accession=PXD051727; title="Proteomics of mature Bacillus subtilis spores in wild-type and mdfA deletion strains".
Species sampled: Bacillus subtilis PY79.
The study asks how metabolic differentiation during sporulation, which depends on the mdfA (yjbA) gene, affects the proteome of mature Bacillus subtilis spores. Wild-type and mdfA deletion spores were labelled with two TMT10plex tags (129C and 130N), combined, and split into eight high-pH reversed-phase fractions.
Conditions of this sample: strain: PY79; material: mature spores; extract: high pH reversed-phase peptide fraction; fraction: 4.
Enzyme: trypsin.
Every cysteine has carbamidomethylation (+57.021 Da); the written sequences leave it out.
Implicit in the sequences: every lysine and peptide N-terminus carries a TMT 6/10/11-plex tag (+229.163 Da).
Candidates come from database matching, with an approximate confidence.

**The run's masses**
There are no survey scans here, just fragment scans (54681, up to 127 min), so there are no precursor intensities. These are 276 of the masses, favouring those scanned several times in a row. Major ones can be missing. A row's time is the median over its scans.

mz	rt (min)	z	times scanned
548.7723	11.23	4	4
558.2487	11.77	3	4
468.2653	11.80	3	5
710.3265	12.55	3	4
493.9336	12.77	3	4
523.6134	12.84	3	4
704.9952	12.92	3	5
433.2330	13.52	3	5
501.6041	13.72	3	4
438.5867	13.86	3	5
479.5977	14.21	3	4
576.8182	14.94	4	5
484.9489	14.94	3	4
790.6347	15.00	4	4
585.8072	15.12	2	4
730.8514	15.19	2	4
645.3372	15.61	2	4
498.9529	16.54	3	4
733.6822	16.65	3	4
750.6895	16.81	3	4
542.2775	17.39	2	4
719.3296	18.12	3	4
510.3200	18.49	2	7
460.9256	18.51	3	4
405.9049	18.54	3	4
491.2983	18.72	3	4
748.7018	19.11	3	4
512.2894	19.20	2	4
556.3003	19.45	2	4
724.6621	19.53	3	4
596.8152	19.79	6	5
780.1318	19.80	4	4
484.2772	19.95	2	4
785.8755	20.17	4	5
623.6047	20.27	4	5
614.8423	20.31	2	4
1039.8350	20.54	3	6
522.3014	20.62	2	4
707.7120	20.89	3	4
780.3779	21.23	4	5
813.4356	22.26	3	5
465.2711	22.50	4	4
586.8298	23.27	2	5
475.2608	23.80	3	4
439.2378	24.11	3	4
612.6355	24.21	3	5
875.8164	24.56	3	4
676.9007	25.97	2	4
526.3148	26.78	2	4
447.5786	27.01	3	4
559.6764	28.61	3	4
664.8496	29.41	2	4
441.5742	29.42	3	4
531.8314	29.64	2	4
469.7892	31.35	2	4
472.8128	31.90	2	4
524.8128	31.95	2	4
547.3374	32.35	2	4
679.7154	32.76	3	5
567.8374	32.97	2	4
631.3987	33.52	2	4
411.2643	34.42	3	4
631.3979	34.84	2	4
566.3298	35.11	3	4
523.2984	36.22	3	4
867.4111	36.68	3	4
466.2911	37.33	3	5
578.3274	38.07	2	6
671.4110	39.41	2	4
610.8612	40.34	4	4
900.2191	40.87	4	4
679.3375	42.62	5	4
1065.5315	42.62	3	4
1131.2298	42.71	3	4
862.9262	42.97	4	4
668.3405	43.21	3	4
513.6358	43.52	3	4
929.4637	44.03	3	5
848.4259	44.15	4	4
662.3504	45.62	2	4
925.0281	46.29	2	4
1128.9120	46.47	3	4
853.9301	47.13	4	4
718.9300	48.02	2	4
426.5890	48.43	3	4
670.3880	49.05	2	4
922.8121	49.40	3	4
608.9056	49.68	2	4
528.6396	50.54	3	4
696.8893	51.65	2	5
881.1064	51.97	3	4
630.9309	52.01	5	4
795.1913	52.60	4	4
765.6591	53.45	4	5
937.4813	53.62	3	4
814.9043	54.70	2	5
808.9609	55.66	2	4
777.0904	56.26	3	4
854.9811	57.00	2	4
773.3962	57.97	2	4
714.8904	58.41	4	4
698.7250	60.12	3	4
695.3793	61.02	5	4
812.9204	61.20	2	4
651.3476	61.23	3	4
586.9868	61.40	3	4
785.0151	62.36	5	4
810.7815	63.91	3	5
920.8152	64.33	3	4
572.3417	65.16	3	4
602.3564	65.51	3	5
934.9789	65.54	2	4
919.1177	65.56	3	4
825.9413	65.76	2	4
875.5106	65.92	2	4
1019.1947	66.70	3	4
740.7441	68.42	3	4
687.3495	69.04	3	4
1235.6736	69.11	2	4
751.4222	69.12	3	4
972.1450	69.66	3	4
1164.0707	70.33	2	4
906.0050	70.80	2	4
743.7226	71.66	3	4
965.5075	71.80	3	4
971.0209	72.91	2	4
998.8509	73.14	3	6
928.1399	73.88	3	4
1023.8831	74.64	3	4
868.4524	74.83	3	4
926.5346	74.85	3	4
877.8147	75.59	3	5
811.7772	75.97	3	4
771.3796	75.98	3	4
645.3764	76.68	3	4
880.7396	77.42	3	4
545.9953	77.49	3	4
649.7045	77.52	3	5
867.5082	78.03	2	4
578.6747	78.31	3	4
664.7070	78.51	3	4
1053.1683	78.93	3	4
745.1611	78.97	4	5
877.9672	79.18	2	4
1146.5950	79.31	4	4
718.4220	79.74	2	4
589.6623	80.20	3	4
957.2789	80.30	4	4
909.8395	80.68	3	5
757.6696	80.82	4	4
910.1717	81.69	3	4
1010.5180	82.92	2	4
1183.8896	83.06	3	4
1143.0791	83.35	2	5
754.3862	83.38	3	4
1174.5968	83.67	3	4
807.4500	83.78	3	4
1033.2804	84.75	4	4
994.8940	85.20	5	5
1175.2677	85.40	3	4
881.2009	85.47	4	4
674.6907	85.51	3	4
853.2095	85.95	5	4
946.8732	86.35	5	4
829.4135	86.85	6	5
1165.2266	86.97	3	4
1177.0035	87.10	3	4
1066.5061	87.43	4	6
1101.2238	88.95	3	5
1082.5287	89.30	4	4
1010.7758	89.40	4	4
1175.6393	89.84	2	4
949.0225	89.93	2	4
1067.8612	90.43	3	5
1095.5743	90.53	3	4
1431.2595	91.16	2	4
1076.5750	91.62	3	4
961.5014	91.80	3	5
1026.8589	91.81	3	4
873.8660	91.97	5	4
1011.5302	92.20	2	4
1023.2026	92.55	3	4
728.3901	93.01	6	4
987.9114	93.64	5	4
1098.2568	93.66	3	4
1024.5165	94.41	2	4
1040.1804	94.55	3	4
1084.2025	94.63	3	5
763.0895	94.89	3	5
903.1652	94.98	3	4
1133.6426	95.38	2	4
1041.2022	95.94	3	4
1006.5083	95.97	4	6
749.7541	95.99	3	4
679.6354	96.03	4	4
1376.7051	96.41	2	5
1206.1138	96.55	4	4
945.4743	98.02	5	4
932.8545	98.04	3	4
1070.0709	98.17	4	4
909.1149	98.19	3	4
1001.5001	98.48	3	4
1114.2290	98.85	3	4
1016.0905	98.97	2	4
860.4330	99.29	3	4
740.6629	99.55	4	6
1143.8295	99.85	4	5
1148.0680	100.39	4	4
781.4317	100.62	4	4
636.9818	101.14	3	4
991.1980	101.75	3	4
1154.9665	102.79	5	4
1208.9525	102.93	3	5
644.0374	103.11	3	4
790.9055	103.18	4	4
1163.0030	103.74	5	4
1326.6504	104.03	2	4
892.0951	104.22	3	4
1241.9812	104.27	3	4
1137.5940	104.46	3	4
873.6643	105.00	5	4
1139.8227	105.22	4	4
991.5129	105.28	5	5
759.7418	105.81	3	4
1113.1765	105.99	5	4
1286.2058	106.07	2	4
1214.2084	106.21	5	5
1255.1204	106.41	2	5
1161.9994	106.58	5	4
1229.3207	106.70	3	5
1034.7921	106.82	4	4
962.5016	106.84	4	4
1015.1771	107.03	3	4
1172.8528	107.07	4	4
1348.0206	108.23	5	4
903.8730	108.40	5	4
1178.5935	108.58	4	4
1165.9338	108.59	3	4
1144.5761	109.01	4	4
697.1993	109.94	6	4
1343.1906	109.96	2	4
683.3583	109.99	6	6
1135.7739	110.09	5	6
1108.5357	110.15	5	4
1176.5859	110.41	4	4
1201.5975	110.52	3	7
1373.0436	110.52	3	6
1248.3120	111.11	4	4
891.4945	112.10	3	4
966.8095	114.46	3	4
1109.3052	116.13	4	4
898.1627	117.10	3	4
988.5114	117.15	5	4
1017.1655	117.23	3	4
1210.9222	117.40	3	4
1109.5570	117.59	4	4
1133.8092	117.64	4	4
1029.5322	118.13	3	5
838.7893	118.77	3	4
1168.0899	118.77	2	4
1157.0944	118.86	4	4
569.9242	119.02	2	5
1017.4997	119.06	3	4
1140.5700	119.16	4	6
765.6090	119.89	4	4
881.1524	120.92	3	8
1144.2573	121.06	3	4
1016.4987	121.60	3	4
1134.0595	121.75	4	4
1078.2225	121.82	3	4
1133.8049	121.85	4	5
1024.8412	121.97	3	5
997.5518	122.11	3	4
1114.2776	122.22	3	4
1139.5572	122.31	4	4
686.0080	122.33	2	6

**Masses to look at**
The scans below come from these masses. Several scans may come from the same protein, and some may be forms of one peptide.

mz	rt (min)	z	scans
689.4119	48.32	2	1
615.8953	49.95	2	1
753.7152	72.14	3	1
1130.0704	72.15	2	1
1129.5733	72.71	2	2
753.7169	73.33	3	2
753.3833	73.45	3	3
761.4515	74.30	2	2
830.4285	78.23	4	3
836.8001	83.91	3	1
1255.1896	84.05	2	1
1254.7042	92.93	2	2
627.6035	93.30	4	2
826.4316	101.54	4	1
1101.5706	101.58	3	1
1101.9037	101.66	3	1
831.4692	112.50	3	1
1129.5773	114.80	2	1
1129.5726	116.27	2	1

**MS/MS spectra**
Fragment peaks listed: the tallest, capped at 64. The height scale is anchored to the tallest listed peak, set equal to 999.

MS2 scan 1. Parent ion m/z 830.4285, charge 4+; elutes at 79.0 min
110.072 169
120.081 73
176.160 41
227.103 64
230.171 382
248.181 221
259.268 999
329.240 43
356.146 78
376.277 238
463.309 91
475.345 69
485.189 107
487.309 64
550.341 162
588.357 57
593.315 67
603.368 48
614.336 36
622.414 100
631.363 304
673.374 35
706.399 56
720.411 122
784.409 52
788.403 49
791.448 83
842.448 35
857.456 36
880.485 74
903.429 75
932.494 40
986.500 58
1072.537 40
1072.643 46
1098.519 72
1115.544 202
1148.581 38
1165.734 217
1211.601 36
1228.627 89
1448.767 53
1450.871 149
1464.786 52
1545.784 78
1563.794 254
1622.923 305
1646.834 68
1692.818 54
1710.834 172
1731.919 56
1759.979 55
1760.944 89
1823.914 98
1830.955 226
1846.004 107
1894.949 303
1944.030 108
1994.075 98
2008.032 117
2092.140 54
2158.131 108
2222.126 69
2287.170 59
Ranked matches: {"VSAGEDDTSKDM(ox)LALVDELASM(ox)SSK": "99%"}
Peak annotations: 230.171 (whole tag), 329.240 (b1), 376.277 (y1), 463.309 (y2), 487.309 (b3), 550.341 (y3), 673.374 (b5), 720.411 (y5-64), 784.409 (y5), 788.403 (b6), 791.448 (y6-64), 903.429 (b7), 1448.767 (b10), 1545.784 (b11-18), 1563.794 (b11), 1646.834 (b12-64), 1692.818 (b12-18), 1710.834 (b12), 1823.914 (b13), 1830.955 (b14-64), 1894.949 (b14), 1944.030 (b15-64), 2008.032 (b15), 2158.131 (b17-64), 2222.126 (b17), 2287.170 (b18-64)

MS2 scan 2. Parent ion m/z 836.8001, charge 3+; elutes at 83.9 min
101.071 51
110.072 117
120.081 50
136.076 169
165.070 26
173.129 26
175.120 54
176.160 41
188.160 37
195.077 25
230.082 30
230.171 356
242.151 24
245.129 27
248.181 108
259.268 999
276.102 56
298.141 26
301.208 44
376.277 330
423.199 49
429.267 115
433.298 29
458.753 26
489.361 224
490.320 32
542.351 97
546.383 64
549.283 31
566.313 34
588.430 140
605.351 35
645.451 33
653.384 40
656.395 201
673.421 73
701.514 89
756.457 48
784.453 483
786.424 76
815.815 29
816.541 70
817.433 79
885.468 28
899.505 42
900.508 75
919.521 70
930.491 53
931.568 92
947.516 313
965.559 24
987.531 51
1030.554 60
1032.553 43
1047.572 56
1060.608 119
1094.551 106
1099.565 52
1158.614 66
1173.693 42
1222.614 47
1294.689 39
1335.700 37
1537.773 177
Ranked matches: {"AQLNQYM(ox)QLIEN(deam)DIVLK": "99%"}
Peak annotations: 101.071 (imm(Q)), 136.076 (imm(Y)), 230.171 (whole tag), 242.151 (int. QL), 276.102 (int. M(ox)Q), 301.208 (b1), 376.277 (y1), 429.267 (b2), 489.361 (y2), 542.351 (b3), 588.430 (y3), 656.395 (b4), 701.514 (y4), 756.457 (a5), 784.453 (b5), 816.541 (y5), 919.521 (a6), 930.491 (b6-17), 931.568 (y6), 947.516 (b6), 1030.554 (b7-64), 1060.608 (y7), 1094.551 (b7), 1158.614 (b8-64), 1173.693 (y8), 1222.614 (b8), 1335.700 (b9)

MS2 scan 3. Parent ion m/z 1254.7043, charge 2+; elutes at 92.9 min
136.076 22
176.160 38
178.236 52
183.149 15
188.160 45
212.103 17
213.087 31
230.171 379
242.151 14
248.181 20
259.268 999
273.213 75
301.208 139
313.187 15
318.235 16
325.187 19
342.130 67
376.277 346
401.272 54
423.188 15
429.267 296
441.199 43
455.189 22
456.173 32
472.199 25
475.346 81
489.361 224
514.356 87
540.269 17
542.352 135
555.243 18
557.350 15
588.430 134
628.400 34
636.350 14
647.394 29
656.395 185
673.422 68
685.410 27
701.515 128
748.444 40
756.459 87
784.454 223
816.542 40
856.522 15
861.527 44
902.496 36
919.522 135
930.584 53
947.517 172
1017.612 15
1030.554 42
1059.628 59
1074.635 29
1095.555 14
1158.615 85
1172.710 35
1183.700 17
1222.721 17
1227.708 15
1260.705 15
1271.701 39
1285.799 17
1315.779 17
Ranked matches: {"AQLNQYM(ox)QLIENDIVLK as its M+1 isotope": "99%"}
Peak annotations: 136.076 (imm(Y)), 230.171 (whole tag), 242.151 (int. QL), 273.213 (a1), 301.208 (b1), 376.277 (y1), 401.272 (a2), 429.267 (b2), 489.361 (y2), 514.356 (a3), 542.352 (b3), 588.430 (y3), 628.400 (a4), 656.395 (b4), 701.515 (y4), 756.459 (a5), 784.454 (b5), 816.542 (y5), 919.522 (a6), 930.584 (y6), 947.517 (b6), 1030.554 (b7-64), 1059.628 (y7), 1158.615 (b8-64), 1172.710 (y8), 1271.701 (b9-64), 1285.799 (y9)

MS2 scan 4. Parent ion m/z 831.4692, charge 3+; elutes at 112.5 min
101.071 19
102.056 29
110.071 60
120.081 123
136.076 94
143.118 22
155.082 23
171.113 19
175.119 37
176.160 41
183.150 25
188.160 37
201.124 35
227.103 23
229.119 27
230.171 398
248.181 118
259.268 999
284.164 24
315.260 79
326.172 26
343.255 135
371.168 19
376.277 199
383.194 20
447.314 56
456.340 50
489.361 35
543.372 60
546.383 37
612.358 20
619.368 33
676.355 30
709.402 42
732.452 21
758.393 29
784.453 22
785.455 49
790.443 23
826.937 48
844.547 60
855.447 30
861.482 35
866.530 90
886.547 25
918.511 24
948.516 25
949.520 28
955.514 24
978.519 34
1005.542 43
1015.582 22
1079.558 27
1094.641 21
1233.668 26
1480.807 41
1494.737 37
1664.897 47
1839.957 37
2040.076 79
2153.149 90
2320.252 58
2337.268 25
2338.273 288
Ranked matches: {"LIEWFEEM(ox)KEHGIK": "75%"}
Peak annotations: 102.056 (imm(E)), 110.071 (imm(H)), 120.081 (imm(F)), 230.171 (whole tag), 315.260 (a1), 343.255 (b1), 376.277 (y1), 456.340 (b2), 489.361 (y2), 546.383 (y3)

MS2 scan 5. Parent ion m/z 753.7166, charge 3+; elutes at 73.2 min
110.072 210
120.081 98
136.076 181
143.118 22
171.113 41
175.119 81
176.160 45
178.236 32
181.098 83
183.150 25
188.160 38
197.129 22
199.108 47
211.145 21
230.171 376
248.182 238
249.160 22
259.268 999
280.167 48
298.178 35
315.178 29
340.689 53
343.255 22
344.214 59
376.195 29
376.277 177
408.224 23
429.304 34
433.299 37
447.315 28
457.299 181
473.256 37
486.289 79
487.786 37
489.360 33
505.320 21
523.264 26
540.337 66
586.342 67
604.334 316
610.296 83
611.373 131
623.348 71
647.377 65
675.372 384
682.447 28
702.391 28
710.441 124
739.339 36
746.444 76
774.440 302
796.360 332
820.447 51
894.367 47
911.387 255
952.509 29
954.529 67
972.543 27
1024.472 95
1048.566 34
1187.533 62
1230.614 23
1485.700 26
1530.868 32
Ranked matches: {"NIM(ox)AVPTVYLN(deam)GESFGSGR as its M+1 isotope": "90%"}
Peak annotations: 120.081 (imm(F)), 136.076 (imm(Y)), 143.118 (int. AV-28), 171.113 (int. AV), 175.119 (y1), 181.098 (int. PT-18), 197.129 (int. VP), 199.108 (int. PT), 230.171 (whole tag), 280.167 (int. VPT-18), 298.178 (int. VPT), 344.214 (b1), 376.195 (y4), 429.304 (a2), 457.299 (b2), 523.264 (y5), 540.337 (b3-64), 604.334 (b3), 610.296 (y6), 611.373 (b4-64), 647.377 (a4), 675.372 (b4), 710.441 (b5-64), 739.339 (y7), 746.444 (a5), 774.440 (b5), 796.360 (y8), 894.367 (y9-17), 911.387 (y9), 954.529 (b7-18), 972.543 (b7), 1024.472 (y10), 1187.533 (y11)

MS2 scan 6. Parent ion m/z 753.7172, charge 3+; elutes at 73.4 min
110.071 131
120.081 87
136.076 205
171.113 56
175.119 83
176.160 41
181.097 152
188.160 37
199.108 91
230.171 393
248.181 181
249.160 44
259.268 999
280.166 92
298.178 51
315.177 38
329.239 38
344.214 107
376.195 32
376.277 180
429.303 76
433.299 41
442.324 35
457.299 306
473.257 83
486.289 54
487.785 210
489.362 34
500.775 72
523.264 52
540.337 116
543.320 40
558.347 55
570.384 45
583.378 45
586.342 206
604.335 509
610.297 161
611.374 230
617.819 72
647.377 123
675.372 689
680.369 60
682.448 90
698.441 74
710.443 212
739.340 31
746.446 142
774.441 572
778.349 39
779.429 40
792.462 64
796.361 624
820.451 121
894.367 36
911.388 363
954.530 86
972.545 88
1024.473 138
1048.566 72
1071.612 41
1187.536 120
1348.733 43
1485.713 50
Ranked matches: {"NIM(ox)AVPTVYLN(deam)GESFGSGR as its M+1 isotope": "90%"}
Peak annotations: 120.081 (imm(F)), 136.076 (imm(Y)), 171.113 (int. AV), 175.119 (y1), 181.097 (int. PT-18), 199.108 (int. PT), 230.171 (whole tag), 280.166 (int. VPT-18), 298.178 (int. VPT), 344.214 (b1), 376.195 (y4), 429.303 (a2), 457.299 (b2), 523.264 (y5), 540.337 (b3-64), 604.335 (b3), 610.297 (y6), 611.374 (b4-64), 647.377 (a4), 675.372 (b4), 710.443 (b5-64), 739.340 (y7), 746.446 (a5), 774.441 (b5), 778.349 (y8-18), 796.361 (y8), 894.367 (y9-17), 911.388 (y9), 954.530 (b7-18), 972.545 (b7), 1024.473 (y10), 1071.612 (b8), 1187.536 (y11)

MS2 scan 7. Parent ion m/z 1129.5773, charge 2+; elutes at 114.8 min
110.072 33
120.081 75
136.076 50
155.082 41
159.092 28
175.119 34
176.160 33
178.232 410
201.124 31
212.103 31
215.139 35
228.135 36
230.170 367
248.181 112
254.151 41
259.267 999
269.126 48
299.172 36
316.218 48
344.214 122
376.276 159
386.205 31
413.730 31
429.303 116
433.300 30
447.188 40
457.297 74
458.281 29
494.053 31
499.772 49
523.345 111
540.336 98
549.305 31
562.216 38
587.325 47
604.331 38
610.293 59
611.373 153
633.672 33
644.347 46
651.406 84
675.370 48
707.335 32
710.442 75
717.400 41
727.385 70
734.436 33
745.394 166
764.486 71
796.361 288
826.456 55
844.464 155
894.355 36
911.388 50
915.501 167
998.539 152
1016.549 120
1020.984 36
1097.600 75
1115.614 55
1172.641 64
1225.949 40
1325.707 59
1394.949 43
Ranked matches: {"NIM(ox)AVPTVYLN(deam)GESFGSGR": "60%"}
Peak annotations: 120.081 (imm(F)), 136.076 (imm(Y)), 175.119 (y1), 230.170 (whole tag), 316.218 (a1), 344.214 (b1), 429.303 (a2), 447.188 (y9-18^2+), 457.297 (b2), 540.336 (b3-64), 604.331 (b3), 610.293 (y6), 611.373 (b4-64), 675.370 (b4), 710.442 (b5-64), 796.361 (y8), 894.355 (y9-17), 911.388 (y9)

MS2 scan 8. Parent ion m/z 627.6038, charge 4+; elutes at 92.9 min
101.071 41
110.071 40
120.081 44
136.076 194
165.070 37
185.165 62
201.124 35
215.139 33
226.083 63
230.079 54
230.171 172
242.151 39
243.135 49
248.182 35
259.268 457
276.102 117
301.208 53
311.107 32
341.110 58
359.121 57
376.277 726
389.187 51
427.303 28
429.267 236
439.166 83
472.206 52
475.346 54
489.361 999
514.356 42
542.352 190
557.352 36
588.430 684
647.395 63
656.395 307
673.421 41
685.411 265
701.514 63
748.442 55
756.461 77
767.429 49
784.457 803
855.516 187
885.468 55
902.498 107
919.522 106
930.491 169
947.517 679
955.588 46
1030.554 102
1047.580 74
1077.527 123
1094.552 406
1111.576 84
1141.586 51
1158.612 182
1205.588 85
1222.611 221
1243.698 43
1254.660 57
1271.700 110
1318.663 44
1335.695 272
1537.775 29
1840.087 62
Against scan 2, the neutral mass is about 0.99 Da lighter. Shared peaks include that scan's b6, b7, b8, b9, y1, y2, y3 and y4.
Ranked matches: {"AQLNQYM(ox)QLIENDIVLK": "99%"}
Peak annotations: 101.071 (imm(Q)), 136.076 (imm(Y)), 215.139 (int. IE-28), 230.079 (int. ND), 230.171 (whole tag), 242.151 (int. QL), 243.135 (int. IE), 276.102 (int. M(ox)Q), 301.208 (b1), 311.107 (int. YM(ox)), 341.110 (int. END-18), 359.121 (int. END), 376.277 (y1), 389.187 (int. M(ox)QL), 429.267 (b2), 439.166 (int. QYM(ox)), 472.206 (int. IEND), 489.361 (y2), 514.356 (a3), 542.352 (b3), 588.430 (y3), 656.395 (b4), 701.514 (y4), 756.461 (a5), 767.429 (b5-17), 784.457 (b5), 919.522 (a6), 930.491 (b6-17), 947.517 (b6), 1030.554 (b7-64), 1077.527 (b7-17), 1094.552 (b7), 1158.612 (b8-64), 1205.588 (b8-17), 1222.611 (b8), 1271.700 (b9-64), 1318.663 (b9-17), 1335.695 (b9)

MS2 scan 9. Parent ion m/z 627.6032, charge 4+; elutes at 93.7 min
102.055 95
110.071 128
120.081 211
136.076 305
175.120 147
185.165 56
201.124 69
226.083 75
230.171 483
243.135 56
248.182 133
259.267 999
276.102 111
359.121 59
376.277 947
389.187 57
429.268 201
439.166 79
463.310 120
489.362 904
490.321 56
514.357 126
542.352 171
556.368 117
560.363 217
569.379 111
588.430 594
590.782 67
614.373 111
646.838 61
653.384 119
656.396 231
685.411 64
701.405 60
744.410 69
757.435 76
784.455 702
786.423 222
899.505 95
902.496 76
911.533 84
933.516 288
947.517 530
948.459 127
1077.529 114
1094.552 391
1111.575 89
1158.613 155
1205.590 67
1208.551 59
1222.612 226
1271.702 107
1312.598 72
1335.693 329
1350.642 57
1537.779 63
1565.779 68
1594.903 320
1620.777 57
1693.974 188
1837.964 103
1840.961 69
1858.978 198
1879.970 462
Same precursor as scan 8. Shared peaks include that scan's b5, b6, b7, b8, b9, y1, y2 and y3.
Ranked matches: {"AQLNQYM(ox)QLIENDIVLK": "99%"}
Peak annotations: 102.055 (imm(E)), 136.076 (imm(Y)), 230.171 (whole tag), 243.135 (int. IE), 276.102 (int. M(ox)Q), 359.121 (int. END), 376.277 (y1), 389.187 (int. M(ox)QL), 429.268 (b2), 439.166 (int. QYM(ox)), 489.362 (y2), 514.357 (a3), 542.352 (b3), 588.430 (y3), 656.396 (b4), 784.455 (b5), 947.517 (b6), 1077.529 (b7-17), 1094.552 (b7), 1158.613 (b8-64), 1205.590 (b8-17), 1222.612 (b8), 1271.702 (b9-64), 1335.693 (b9)

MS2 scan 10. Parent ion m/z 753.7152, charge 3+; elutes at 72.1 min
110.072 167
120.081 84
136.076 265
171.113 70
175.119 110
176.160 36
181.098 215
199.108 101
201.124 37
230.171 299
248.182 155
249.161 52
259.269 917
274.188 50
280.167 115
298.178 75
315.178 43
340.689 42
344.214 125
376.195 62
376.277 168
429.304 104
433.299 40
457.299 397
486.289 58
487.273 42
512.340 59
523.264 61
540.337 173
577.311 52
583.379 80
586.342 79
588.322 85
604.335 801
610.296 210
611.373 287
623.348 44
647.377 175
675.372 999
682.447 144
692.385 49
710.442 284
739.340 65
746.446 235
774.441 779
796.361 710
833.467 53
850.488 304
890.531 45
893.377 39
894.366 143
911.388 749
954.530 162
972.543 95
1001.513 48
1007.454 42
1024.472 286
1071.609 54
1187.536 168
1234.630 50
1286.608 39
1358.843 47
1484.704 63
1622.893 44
Ranked matches: {"NIM(ox)AVPTVYLN(deam)GESFGSGR as its M+1 isotope": "90%"}
Peak annotations: 120.081 (imm(F)), 136.076 (imm(Y)), 171.113 (int. AV), 175.119 (y1), 181.098 (int. PT-18), 199.108 (int. PT), 201.124 (int. TV), 230.171 (whole tag), 280.167 (int. VPT-18), 298.178 (int. VPT), 344.214 (b1), 376.195 (y4), 429.304 (a2), 457.299 (b2), 523.264 (y5), 540.337 (b3-64), 604.335 (b3), 610.296 (y6), 611.373 (b4-64), 647.377 (a4), 675.372 (b4), 710.442 (b5-64), 739.340 (y7), 746.446 (a5), 774.441 (b5), 796.361 (y8), 893.377 (y9-18), 894.366 (y9-17), 911.388 (y9), 954.530 (b7-18), 972.543 (b7), 1007.454 (y10-17), 1024.472 (y10), 1071.609 (b8), 1187.536 (y11), 1286.608 (y12), 1484.704 (y14)

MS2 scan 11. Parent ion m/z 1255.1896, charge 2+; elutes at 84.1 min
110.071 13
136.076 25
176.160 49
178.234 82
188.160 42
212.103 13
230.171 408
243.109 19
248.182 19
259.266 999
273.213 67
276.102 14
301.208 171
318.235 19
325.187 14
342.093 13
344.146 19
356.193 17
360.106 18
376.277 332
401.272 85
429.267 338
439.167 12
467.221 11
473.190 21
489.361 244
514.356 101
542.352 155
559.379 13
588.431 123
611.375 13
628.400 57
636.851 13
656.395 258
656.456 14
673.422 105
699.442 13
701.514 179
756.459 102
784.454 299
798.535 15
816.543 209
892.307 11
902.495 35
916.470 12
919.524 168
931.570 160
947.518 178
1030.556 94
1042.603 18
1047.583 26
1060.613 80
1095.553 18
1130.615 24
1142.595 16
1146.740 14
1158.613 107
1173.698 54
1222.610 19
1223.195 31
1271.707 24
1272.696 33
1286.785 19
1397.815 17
Ranked matches: {"AQLNQYM(ox)QLIEN(deam)DIVLK as its M+1 isotope": "90%"}
Peak annotations: 136.076 (imm(Y)), 230.171 (whole tag), 243.109 (int. NQ), 273.213 (a1), 276.102 (int. M(ox)Q), 301.208 (b1), 342.093 (int. EN(deam)D-18), 344.146 (int. N(deam)DI), 356.193 (int. QLN), 360.106 (int. EN(deam)D), 376.277 (y1), 401.272 (a2), 429.267 (b2), 439.167 (int. QYM(ox)), 473.190 (int. IEN(deam)D), 489.361 (y2), 514.356 (a3), 542.352 (b3), 588.431 (y3), 628.400 (a4), 656.395 (b4), 701.514 (y4), 756.459 (a5), 784.454 (b5), 798.535 (y5-18), 816.543 (y5), 919.524 (a6), 931.570 (y6), 947.518 (b6), 1030.556 (b7-64), 1042.603 (y7-18), 1060.613 (y7), 1158.613 (b8-64), 1173.698 (y8), 1222.610 (b8), 1271.707 (b9-64), 1286.785 (y9), 1397.815 (y10-17)

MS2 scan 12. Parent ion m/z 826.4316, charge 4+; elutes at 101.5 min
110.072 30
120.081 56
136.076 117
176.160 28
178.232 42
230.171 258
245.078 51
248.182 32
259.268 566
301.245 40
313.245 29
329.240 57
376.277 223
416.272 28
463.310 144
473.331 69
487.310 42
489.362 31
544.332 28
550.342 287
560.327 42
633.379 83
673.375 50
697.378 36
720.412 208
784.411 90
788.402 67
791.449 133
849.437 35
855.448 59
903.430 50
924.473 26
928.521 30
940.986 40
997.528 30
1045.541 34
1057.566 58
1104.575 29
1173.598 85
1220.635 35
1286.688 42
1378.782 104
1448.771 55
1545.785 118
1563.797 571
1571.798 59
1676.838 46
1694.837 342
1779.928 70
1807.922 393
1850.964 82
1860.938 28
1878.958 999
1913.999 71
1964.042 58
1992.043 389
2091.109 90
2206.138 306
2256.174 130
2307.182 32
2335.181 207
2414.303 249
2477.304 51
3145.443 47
Compared with scan 1, the neutral mass is about 15.99 Da lighter. The peaks in common include scan 1's b6, b7, b10, b11, y1, y2, y3 and y5. Moved by the same mass: that scan's b12 to 1694.837, b13 to 1807.922, b14 to 1878.958, b15 to 1992.043, b17 to 2206.138.
Ranked matches: {"VSAGEDDTSKDMLALVDELASM(ox)SSK": "99%"}
Peak annotations: 230.171 (whole tag), 245.078 (int. ED), 301.245 (a1), 329.240 (b1), 376.277 (y1), 416.272 (b2), 463.310 (y2), 487.310 (b3), 544.332 (b4), 550.342 (y3), 560.327 (int. SKD), 633.379 (y4-64), 673.375 (b5), 697.378 (y4), 720.412 (y5-64), 784.411 (y5), 788.402 (b6), 791.449 (y6-64), 855.448 (y6), 903.430 (b7), 1448.771 (b10), 1545.785 (b11-18), 1563.797 (b11), 1676.838 (b12-18), 1694.837 (b12), 1779.928 (a13), 1807.922 (b13), 1850.964 (a14), 1860.938 (b14-18), 1878.958 (b14), 1964.042 (a15), 1992.043 (b15), 2091.109 (b16), 2206.138 (b17), 2307.182 (a18), 2335.181 (b18)

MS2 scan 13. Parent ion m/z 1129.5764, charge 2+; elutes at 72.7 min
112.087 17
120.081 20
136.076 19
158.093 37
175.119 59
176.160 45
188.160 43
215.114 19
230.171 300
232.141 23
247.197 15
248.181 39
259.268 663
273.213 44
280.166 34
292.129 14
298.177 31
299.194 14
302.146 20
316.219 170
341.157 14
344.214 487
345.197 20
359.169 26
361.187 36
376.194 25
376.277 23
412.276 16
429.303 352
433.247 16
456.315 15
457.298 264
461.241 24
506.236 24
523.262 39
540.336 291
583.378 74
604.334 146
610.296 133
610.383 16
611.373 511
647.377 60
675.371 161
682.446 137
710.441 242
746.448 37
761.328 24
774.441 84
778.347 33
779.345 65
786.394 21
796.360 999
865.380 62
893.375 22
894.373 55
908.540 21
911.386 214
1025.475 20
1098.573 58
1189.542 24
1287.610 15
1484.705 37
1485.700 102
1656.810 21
Ranked matches: {"NIM(ox)AVPTVYLN(deam)GESFGSGR": "90%"}
Peak annotations: 112.087 (imm(R-17)), 120.081 (imm(F)), 136.076 (imm(Y)), 158.093 (y1-17), 175.119 (y1), 215.114 (y2-17), 230.171 (whole tag), 232.141 (y2), 280.166 (int. VPT-18), 292.129 (int. SFG), 298.177 (int. VPT), 302.146 (y3-17), 316.219 (a1), 344.214 (b1), 359.169 (y4-17), 376.194 (y4), 429.303 (a2), 457.298 (b2), 461.241 (int. PTVY), 506.236 (y5-17), 523.262 (y5), 540.336 (b3-64), 604.334 (b3), 610.296 (y6), 611.373 (b4-64), 647.377 (a4), 675.371 (b4), 710.441 (b5-64), 746.448 (a5), 774.441 (b5), 778.347 (y8-18), 796.360 (y8), 893.375 (y9-18), 908.540 (b7-64), 911.386 (y9), 1484.705 (y14)

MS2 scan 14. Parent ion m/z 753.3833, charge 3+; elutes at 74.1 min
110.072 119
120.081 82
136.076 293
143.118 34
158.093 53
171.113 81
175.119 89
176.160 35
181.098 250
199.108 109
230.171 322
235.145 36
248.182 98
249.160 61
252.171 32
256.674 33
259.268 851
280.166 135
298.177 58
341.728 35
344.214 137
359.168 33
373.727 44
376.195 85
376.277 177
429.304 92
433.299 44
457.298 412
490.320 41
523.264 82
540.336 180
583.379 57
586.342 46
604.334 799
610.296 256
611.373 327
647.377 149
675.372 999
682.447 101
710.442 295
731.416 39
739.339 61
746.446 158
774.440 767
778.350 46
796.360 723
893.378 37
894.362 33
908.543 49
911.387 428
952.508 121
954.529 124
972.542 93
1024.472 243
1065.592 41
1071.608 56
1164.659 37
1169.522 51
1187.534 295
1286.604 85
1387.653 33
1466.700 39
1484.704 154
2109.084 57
Same neutral mass as scan 13, in a different charge state. The peaks in common include that scan's b5, y1, y4, y5, y6, y8, y9 and y14.
Ranked matches: {"NIM(ox)AVPTVYLN(deam)GESFGSGR": "99%"}
Peak annotations: 120.081 (imm(F)), 136.076 (imm(Y)), 143.118 (int. AV-28), 158.093 (y1-17), 171.113 (int. AV), 175.119 (y1), 181.098 (int. PT-18), 199.108 (int. PT), 230.171 (whole tag), 280.166 (int. VPT-18), 298.177 (int. VPT), 344.214 (b1), 359.168 (y4-17), 376.195 (y4), 429.304 (a2), 457.298 (b2), 523.264 (y5), 540.336 (b3-64), 604.334 (b3), 610.296 (y6), 611.373 (b4-64), 647.377 (a4), 675.372 (b4), 710.442 (b5-64), 739.339 (y7), 746.446 (a5), 774.440 (b5), 778.350 (y8-18), 796.360 (y8), 893.378 (y9-18), 894.362 (y9-17), 908.543 (b7-64), 911.387 (y9), 954.529 (b7-18), 972.542 (b7), 1024.472 (y10), 1071.608 (b8), 1169.522 (y11-18), 1187.534 (y11), 1286.604 (y12), 1387.653 (y13), 1466.700 (y14-18), 1484.704 (y14)

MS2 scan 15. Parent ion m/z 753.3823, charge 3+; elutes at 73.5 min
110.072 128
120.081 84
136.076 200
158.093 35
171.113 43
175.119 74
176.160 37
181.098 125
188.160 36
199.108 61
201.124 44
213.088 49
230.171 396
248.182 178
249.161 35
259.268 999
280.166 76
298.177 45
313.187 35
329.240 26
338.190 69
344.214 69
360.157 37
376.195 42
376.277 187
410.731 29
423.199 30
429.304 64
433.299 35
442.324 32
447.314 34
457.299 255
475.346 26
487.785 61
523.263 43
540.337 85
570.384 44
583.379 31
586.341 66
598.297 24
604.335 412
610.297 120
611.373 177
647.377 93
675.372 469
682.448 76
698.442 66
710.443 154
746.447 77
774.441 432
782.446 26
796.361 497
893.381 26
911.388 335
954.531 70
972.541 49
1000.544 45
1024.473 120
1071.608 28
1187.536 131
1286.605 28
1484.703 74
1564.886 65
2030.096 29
Same precursor as scan 14. The peaks in common include that scan's y5, y6, y8, y9, y10, y11, y12 and y14.
Ranked matches: {"NIM(ox)AVPTVYLN(deam)GESFGSGR": "99%"}
Peak annotations: 120.081 (imm(F)), 136.076 (imm(Y)), 158.093 (y1-17), 171.113 (int. AV), 175.119 (y1), 181.098 (int. PT-18), 199.108 (int. PT), 201.124 (int. TV), 230.171 (whole tag), 280.166 (int. VPT-18), 298.177 (int. VPT), 344.214 (b1), 376.195 (y4), 429.304 (a2), 457.299 (b2), 523.263 (y5), 540.337 (b3-64), 604.335 (b3), 610.297 (y6), 611.373 (b4-64), 647.377 (a4), 675.372 (b4), 710.443 (b5-64), 746.447 (a5), 774.441 (b5), 796.361 (y8), 893.381 (y9-18), 911.388 (y9), 954.531 (b7-18), 972.541 (b7), 1024.473 (y10), 1071.608 (b8), 1187.536 (y11), 1286.605 (y12), 1484.703 (y14)

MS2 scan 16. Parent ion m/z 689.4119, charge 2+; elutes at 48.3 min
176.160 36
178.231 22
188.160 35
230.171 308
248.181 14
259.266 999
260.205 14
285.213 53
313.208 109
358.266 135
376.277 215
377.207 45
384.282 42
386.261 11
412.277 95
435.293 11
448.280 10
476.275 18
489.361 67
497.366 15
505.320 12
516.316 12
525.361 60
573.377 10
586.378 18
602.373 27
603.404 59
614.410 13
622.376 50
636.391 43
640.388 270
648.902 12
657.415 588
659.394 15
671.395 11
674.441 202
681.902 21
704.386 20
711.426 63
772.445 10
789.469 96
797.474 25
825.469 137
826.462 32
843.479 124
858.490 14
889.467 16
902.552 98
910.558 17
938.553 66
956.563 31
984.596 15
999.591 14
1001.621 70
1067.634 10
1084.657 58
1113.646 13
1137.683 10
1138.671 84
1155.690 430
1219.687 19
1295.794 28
Ranked matches: {"M(ox)VLDANIK": "99%"}
Peak annotations: 230.171 (whole tag), 358.266 (y1-18), 376.277 (y1), 377.207 (b1), 412.277 (b2-64), 448.280 (a2), 476.275 (b2), 489.361 (y2), 525.361 (b3-64), 586.378 (y3-17), 603.404 (y3), 640.388 (b4-64), 657.415 (y4-17), 674.441 (y4), 704.386 (b4), 711.426 (b5-64), 772.445 (y5-17), 789.469 (y5), 825.469 (b6-64), 889.467 (b6), 902.552 (y6), 938.553 (b7-64), 984.596 (y7-17), 1001.621 (y7)

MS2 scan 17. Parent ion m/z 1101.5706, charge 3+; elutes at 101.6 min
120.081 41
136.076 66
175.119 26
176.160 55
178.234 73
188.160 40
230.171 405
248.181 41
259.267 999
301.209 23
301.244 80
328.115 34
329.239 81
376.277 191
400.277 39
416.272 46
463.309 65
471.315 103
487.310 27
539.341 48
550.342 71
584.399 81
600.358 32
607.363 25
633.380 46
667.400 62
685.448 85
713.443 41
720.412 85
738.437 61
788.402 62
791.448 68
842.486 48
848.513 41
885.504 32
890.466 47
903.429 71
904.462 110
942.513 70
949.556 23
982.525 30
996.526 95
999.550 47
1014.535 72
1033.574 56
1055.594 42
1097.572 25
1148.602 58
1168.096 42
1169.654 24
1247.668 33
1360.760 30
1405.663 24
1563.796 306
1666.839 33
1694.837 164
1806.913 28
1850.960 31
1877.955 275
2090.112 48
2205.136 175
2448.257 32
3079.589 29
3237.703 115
Same neutral mass as scan 12, in a different charge state and at about the same time. Recurring here: that scan's b3, b6, b7, b11, b12, y1, y2 and y3.
Ranked matches: {"VSAGEDDTSKDMLALVDELASM(ox)SSK": "99%"}
Peak annotations: 230.171 (whole tag), 301.244 (a1), 329.239 (b1), 376.277 (y1), 416.272 (b2), 463.309 (y2), 487.310 (b3), 550.342 (y3), 633.380 (y4-64), 720.412 (y5-64), 788.402 (b6), 791.448 (y6-64), 903.429 (b7), 904.462 (b13^2+), 996.526 (b15^2+), 1033.574 (y8-64), 1097.572 (y8), 1148.602 (y9-64), 1168.096 (b18^2+), 1247.668 (y10-64), 1360.760 (y11-64), 1563.796 (b11), 1666.839 (a12), 1694.837 (b12), 2448.257 (b19)

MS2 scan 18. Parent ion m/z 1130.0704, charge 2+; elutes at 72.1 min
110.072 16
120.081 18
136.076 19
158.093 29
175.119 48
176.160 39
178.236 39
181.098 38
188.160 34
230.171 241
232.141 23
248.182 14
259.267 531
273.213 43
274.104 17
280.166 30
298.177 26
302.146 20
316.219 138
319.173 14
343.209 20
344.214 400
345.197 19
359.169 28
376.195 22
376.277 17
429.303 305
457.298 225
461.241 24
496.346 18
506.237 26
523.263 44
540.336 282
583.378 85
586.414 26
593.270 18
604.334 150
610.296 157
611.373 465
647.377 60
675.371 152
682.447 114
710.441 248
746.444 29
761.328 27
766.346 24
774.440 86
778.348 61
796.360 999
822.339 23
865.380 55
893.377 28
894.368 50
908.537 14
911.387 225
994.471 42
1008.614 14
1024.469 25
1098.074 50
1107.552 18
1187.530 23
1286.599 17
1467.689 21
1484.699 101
Ranked matches: {"NIM(ox)AVPTVYLN(deam)GESFGSGR as its M+1 isotope": "90%"}
Peak annotations: 120.081 (imm(F)), 136.076 (imm(Y)), 158.093 (y1-17), 175.119 (y1), 230.171 (whole tag), 232.141 (y2), 274.104 (int. GES), 280.166 (int. VPT-18), 298.177 (int. VPT), 302.146 (y3-17), 316.219 (a1), 319.173 (y3), 344.214 (b1), 359.169 (y4-17), 376.195 (y4), 429.303 (a2), 457.298 (b2), 461.241 (int. PTVY), 506.237 (y5-17), 523.263 (y5), 540.336 (b3-64), 593.270 (y6-17), 604.334 (b3), 610.296 (y6), 611.373 (b4-64), 647.377 (a4), 675.371 (b4), 710.441 (b5-64), 746.444 (a5), 774.440 (b5), 778.348 (y8-18), 796.360 (y8), 893.377 (y9-18), 894.368 (y9-17), 908.537 (b7-64), 911.387 (y9), 1024.469 (y10), 1187.530 (y11), 1286.599 (y12), 1467.689 (y14-17), 1484.699 (y14)

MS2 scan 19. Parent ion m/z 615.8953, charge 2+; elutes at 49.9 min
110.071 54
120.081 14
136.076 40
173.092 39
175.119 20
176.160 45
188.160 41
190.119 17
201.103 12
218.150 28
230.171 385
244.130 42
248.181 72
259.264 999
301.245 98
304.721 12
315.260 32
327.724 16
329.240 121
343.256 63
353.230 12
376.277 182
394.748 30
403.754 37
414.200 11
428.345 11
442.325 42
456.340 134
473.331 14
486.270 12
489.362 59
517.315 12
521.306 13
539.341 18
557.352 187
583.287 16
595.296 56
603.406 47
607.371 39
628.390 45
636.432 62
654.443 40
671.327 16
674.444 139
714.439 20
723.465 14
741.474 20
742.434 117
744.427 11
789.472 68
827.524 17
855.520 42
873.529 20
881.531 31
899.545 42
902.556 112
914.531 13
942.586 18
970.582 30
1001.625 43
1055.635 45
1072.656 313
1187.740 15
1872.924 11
Against scan 16, this peptide measures about 147.03 Da lighter. Shared peaks include that scan's y1, y2, y3, y4, y5 and y6. Shifted by that mass: scan 16's b2 to 329.240 (b1 here), b4 to 557.352 (b3 here), b6 to 742.434 (b5 here).
Ranked matches: {"VLDANIK": "99%"}
Peak annotations: 230.171 (whole tag), 301.245 (a1), 329.240 (b1), 376.277 (y1), 414.200 (int. LDAN), 442.325 (b2), 489.362 (y2), 539.341 (b3-18), 557.352 (b3), 603.406 (y3), 628.390 (b4), 674.444 (y4), 714.439 (a5), 742.434 (b5), 789.472 (y5), 827.524 (a6), 855.520 (b6), 902.556 (y6)

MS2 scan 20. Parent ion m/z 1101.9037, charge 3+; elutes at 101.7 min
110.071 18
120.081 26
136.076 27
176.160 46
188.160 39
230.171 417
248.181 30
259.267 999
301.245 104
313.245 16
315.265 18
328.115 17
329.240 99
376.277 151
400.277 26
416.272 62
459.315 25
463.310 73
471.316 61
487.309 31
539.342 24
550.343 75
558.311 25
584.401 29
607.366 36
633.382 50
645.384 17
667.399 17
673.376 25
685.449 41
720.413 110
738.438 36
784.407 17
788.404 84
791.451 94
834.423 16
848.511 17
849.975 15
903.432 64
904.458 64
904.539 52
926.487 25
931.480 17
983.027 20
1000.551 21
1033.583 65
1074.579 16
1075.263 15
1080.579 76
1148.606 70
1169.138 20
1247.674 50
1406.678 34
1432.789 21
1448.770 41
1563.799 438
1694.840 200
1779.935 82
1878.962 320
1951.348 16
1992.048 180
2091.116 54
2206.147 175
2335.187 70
Ranked matches: {"VSAGEDDTSKDMLALVDELASM(ox)SSK as its M+1 isotope": "99%"}
Peak annotations: 230.171 (whole tag), 301.245 (a1), 329.240 (b1), 376.277 (y1), 416.272 (b2), 459.315 (a3), 463.310 (y2), 487.309 (b3), 550.343 (y3), 633.382 (y4-64), 645.384 (a5), 673.376 (b5), 720.413 (y5-64), 784.407 (y5), 788.404 (b6), 791.451 (y6-64), 903.432 (b7), 904.458 (b13^2+), 904.539 (y7-64), 931.480 (b14-17^2+), 1033.583 (y8-64), 1148.606 (y9-64), 1247.674 (y10-64), 1448.770 (b10), 1563.799 (b11), 1694.840 (b12), 1878.962 (b14), 1992.048 (b15), 2091.116 (b16), 2206.147 (b17), 2335.187 (b18)

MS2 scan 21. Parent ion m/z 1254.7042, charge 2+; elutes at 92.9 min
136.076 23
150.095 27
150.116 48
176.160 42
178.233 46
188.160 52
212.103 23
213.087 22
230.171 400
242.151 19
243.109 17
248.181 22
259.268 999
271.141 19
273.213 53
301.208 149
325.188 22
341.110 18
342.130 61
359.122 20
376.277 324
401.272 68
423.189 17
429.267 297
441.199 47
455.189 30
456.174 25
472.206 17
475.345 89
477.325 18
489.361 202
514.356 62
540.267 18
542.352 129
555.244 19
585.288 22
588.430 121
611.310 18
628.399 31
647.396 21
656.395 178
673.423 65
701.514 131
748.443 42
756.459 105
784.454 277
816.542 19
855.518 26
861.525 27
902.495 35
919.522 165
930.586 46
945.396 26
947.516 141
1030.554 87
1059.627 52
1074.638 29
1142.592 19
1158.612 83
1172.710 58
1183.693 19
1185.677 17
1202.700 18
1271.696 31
Ranked matches: {"AQLNQYM(ox)QLIENDIVLK as its M+1 isotope": "99%"}
Peak annotations: 136.076 (imm(Y)), 230.171 (whole tag), 242.151 (int. QL), 243.109 (int. NQ), 273.213 (a1), 301.208 (b1), 341.110 (int. END-18), 359.122 (int. END), 376.277 (y1), 401.272 (a2), 429.267 (b2), 472.206 (int. IEND), 489.361 (y2), 514.356 (a3), 542.352 (b3), 588.430 (y3), 628.399 (a4), 656.395 (b4), 701.514 (y4), 756.459 (a5), 784.454 (b5), 816.542 (y5), 919.522 (a6), 930.586 (y6), 947.516 (b6), 1030.554 (b7-64), 1059.627 (y7), 1158.612 (b8-64), 1172.710 (y8), 1271.696 (b9-64)

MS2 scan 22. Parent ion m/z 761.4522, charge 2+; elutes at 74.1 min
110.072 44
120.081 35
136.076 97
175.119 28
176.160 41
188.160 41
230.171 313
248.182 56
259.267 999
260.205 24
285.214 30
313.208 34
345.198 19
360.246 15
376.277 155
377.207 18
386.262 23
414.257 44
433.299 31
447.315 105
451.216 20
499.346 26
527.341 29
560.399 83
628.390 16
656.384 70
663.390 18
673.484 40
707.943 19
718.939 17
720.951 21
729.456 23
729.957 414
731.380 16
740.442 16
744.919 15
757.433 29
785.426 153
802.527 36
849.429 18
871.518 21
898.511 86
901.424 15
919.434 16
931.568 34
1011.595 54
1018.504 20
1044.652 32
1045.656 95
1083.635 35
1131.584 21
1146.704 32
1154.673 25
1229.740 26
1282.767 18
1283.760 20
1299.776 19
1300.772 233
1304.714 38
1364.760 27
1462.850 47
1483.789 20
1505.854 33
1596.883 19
Ranked matches: {"M(ox)TLEEILAK": "90%"}
Peak annotations: 230.171 (whole tag), 376.277 (y1), 377.207 (b1), 414.257 (b2-64), 447.315 (y2), 527.341 (b3-64), 560.399 (y3), 656.384 (b4-64), 673.484 (y4), 729.456 (parent-64^2+), 785.426 (b5-64), 802.527 (y5), 849.429 (b5), 898.511 (b6-64), 931.568 (y6), 1011.595 (b7-64), 1044.652 (y7)

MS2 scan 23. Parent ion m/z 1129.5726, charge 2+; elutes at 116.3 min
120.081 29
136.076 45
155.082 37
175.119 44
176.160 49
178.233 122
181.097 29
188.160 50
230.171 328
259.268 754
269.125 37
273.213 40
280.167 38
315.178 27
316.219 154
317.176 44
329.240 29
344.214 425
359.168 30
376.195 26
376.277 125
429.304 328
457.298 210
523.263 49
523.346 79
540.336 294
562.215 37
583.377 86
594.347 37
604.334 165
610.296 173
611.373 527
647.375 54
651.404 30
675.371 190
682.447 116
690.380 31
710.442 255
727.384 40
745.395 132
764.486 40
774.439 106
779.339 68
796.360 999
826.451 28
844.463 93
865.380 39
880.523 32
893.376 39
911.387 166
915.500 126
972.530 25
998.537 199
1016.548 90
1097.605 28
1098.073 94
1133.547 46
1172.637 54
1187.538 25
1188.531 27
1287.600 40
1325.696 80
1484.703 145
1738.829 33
The same neutral mass as scan 14, at another charge, but 42 min later. Shared peaks include scan 14's y1, y4, y5, y6, y8, y9, y11 and y14.
Ranked matches: {"NIM(ox)AVPTVYLN(deam)GESFGSGR": "99%"}
Peak annotations: 120.081 (imm(F)), 136.076 (imm(Y)), 175.119 (y1), 230.171 (whole tag), 316.219 (a1), 344.214 (b1), 359.168 (y4-17), 376.195 (y4), 429.304 (a2), 457.298 (b2), 523.263 (y5), 540.336 (b3-64), 604.334 (b3), 610.296 (y6), 611.373 (b4-64), 647.375 (a4), 675.371 (b4), 710.442 (b5-64), 774.439 (b5), 779.339 (y8-17), 796.360 (y8), 893.376 (y9-18), 911.387 (y9), 1187.538 (y11), 1188.531 (y11 isotope), 1484.703 (y14)

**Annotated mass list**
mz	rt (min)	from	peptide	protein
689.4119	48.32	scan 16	M(ox)VLDANIK	ahpF
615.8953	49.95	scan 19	VLDANIK	ahpF
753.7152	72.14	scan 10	NIM(ox)AVPTVYLN(deam)GESFGSGR as its M+1 isotope	ahpF
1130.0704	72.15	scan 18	NIM(ox)AVPTVYLN(deam)GESFGSGR as its M+1 isotope	ahpF
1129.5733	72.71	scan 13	NIM(ox)AVPTVYLN(deam)GESFGSGR	ahpF
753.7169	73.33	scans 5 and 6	NIM(ox)AVPTVYLN(deam)GESFGSGR as its M+1 isotope	ahpF
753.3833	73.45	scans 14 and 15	NIM(ox)AVPTVYLN(deam)GESFGSGR	ahpF
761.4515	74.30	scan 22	M(ox)TLEEILAK	ahpF
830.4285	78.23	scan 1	VSAGEDDTSKDM(ox)LALVDELASM(ox)SSK	ahpF
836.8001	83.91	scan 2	AQLNQYM(ox)QLIEN(deam)DIVLK	ahpF
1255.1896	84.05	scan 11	AQLNQYM(ox)QLIEN(deam)DIVLK as its M+1 isotope	ahpF
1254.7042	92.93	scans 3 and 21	AQLNQYM(ox)QLIENDIVLK as its M+1 isotope	ahpF
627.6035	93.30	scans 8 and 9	AQLNQYM(ox)QLIENDIVLK	ahpF
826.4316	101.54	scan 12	VSAGEDDTSKDMLALVDELASM(ox)SSK	ahpF
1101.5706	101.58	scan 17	VSAGEDDTSKDMLALVDELASM(ox)SSK	ahpF
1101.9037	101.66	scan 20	VSAGEDDTSKDMLALVDELASM(ox)SSK as its M+1 isotope	ahpF
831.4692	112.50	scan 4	LIEWFEEM(ox)KEHGIK (uncertain)	-
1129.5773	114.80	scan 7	NIM(ox)AVPTVYLN(deam)GESFGSGR (uncertain)	ahpF, if the peptide is right
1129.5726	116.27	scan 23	NIM(ox)AVPTVYLN(deam)GESFGSGR	ahpF

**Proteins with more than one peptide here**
- Scans 1, 2, 3, 5, 6, 8, 9, 10, 11, 12, 13, 14, 15, 16, 17, 18, 19, 20, 21, 22 and 23: 6 peptides of NADH dehydrogenase (ahpF, P42974). These scans cover residues 1-50 and 166-193 of its 509 residues. Scan 7 may belong here too.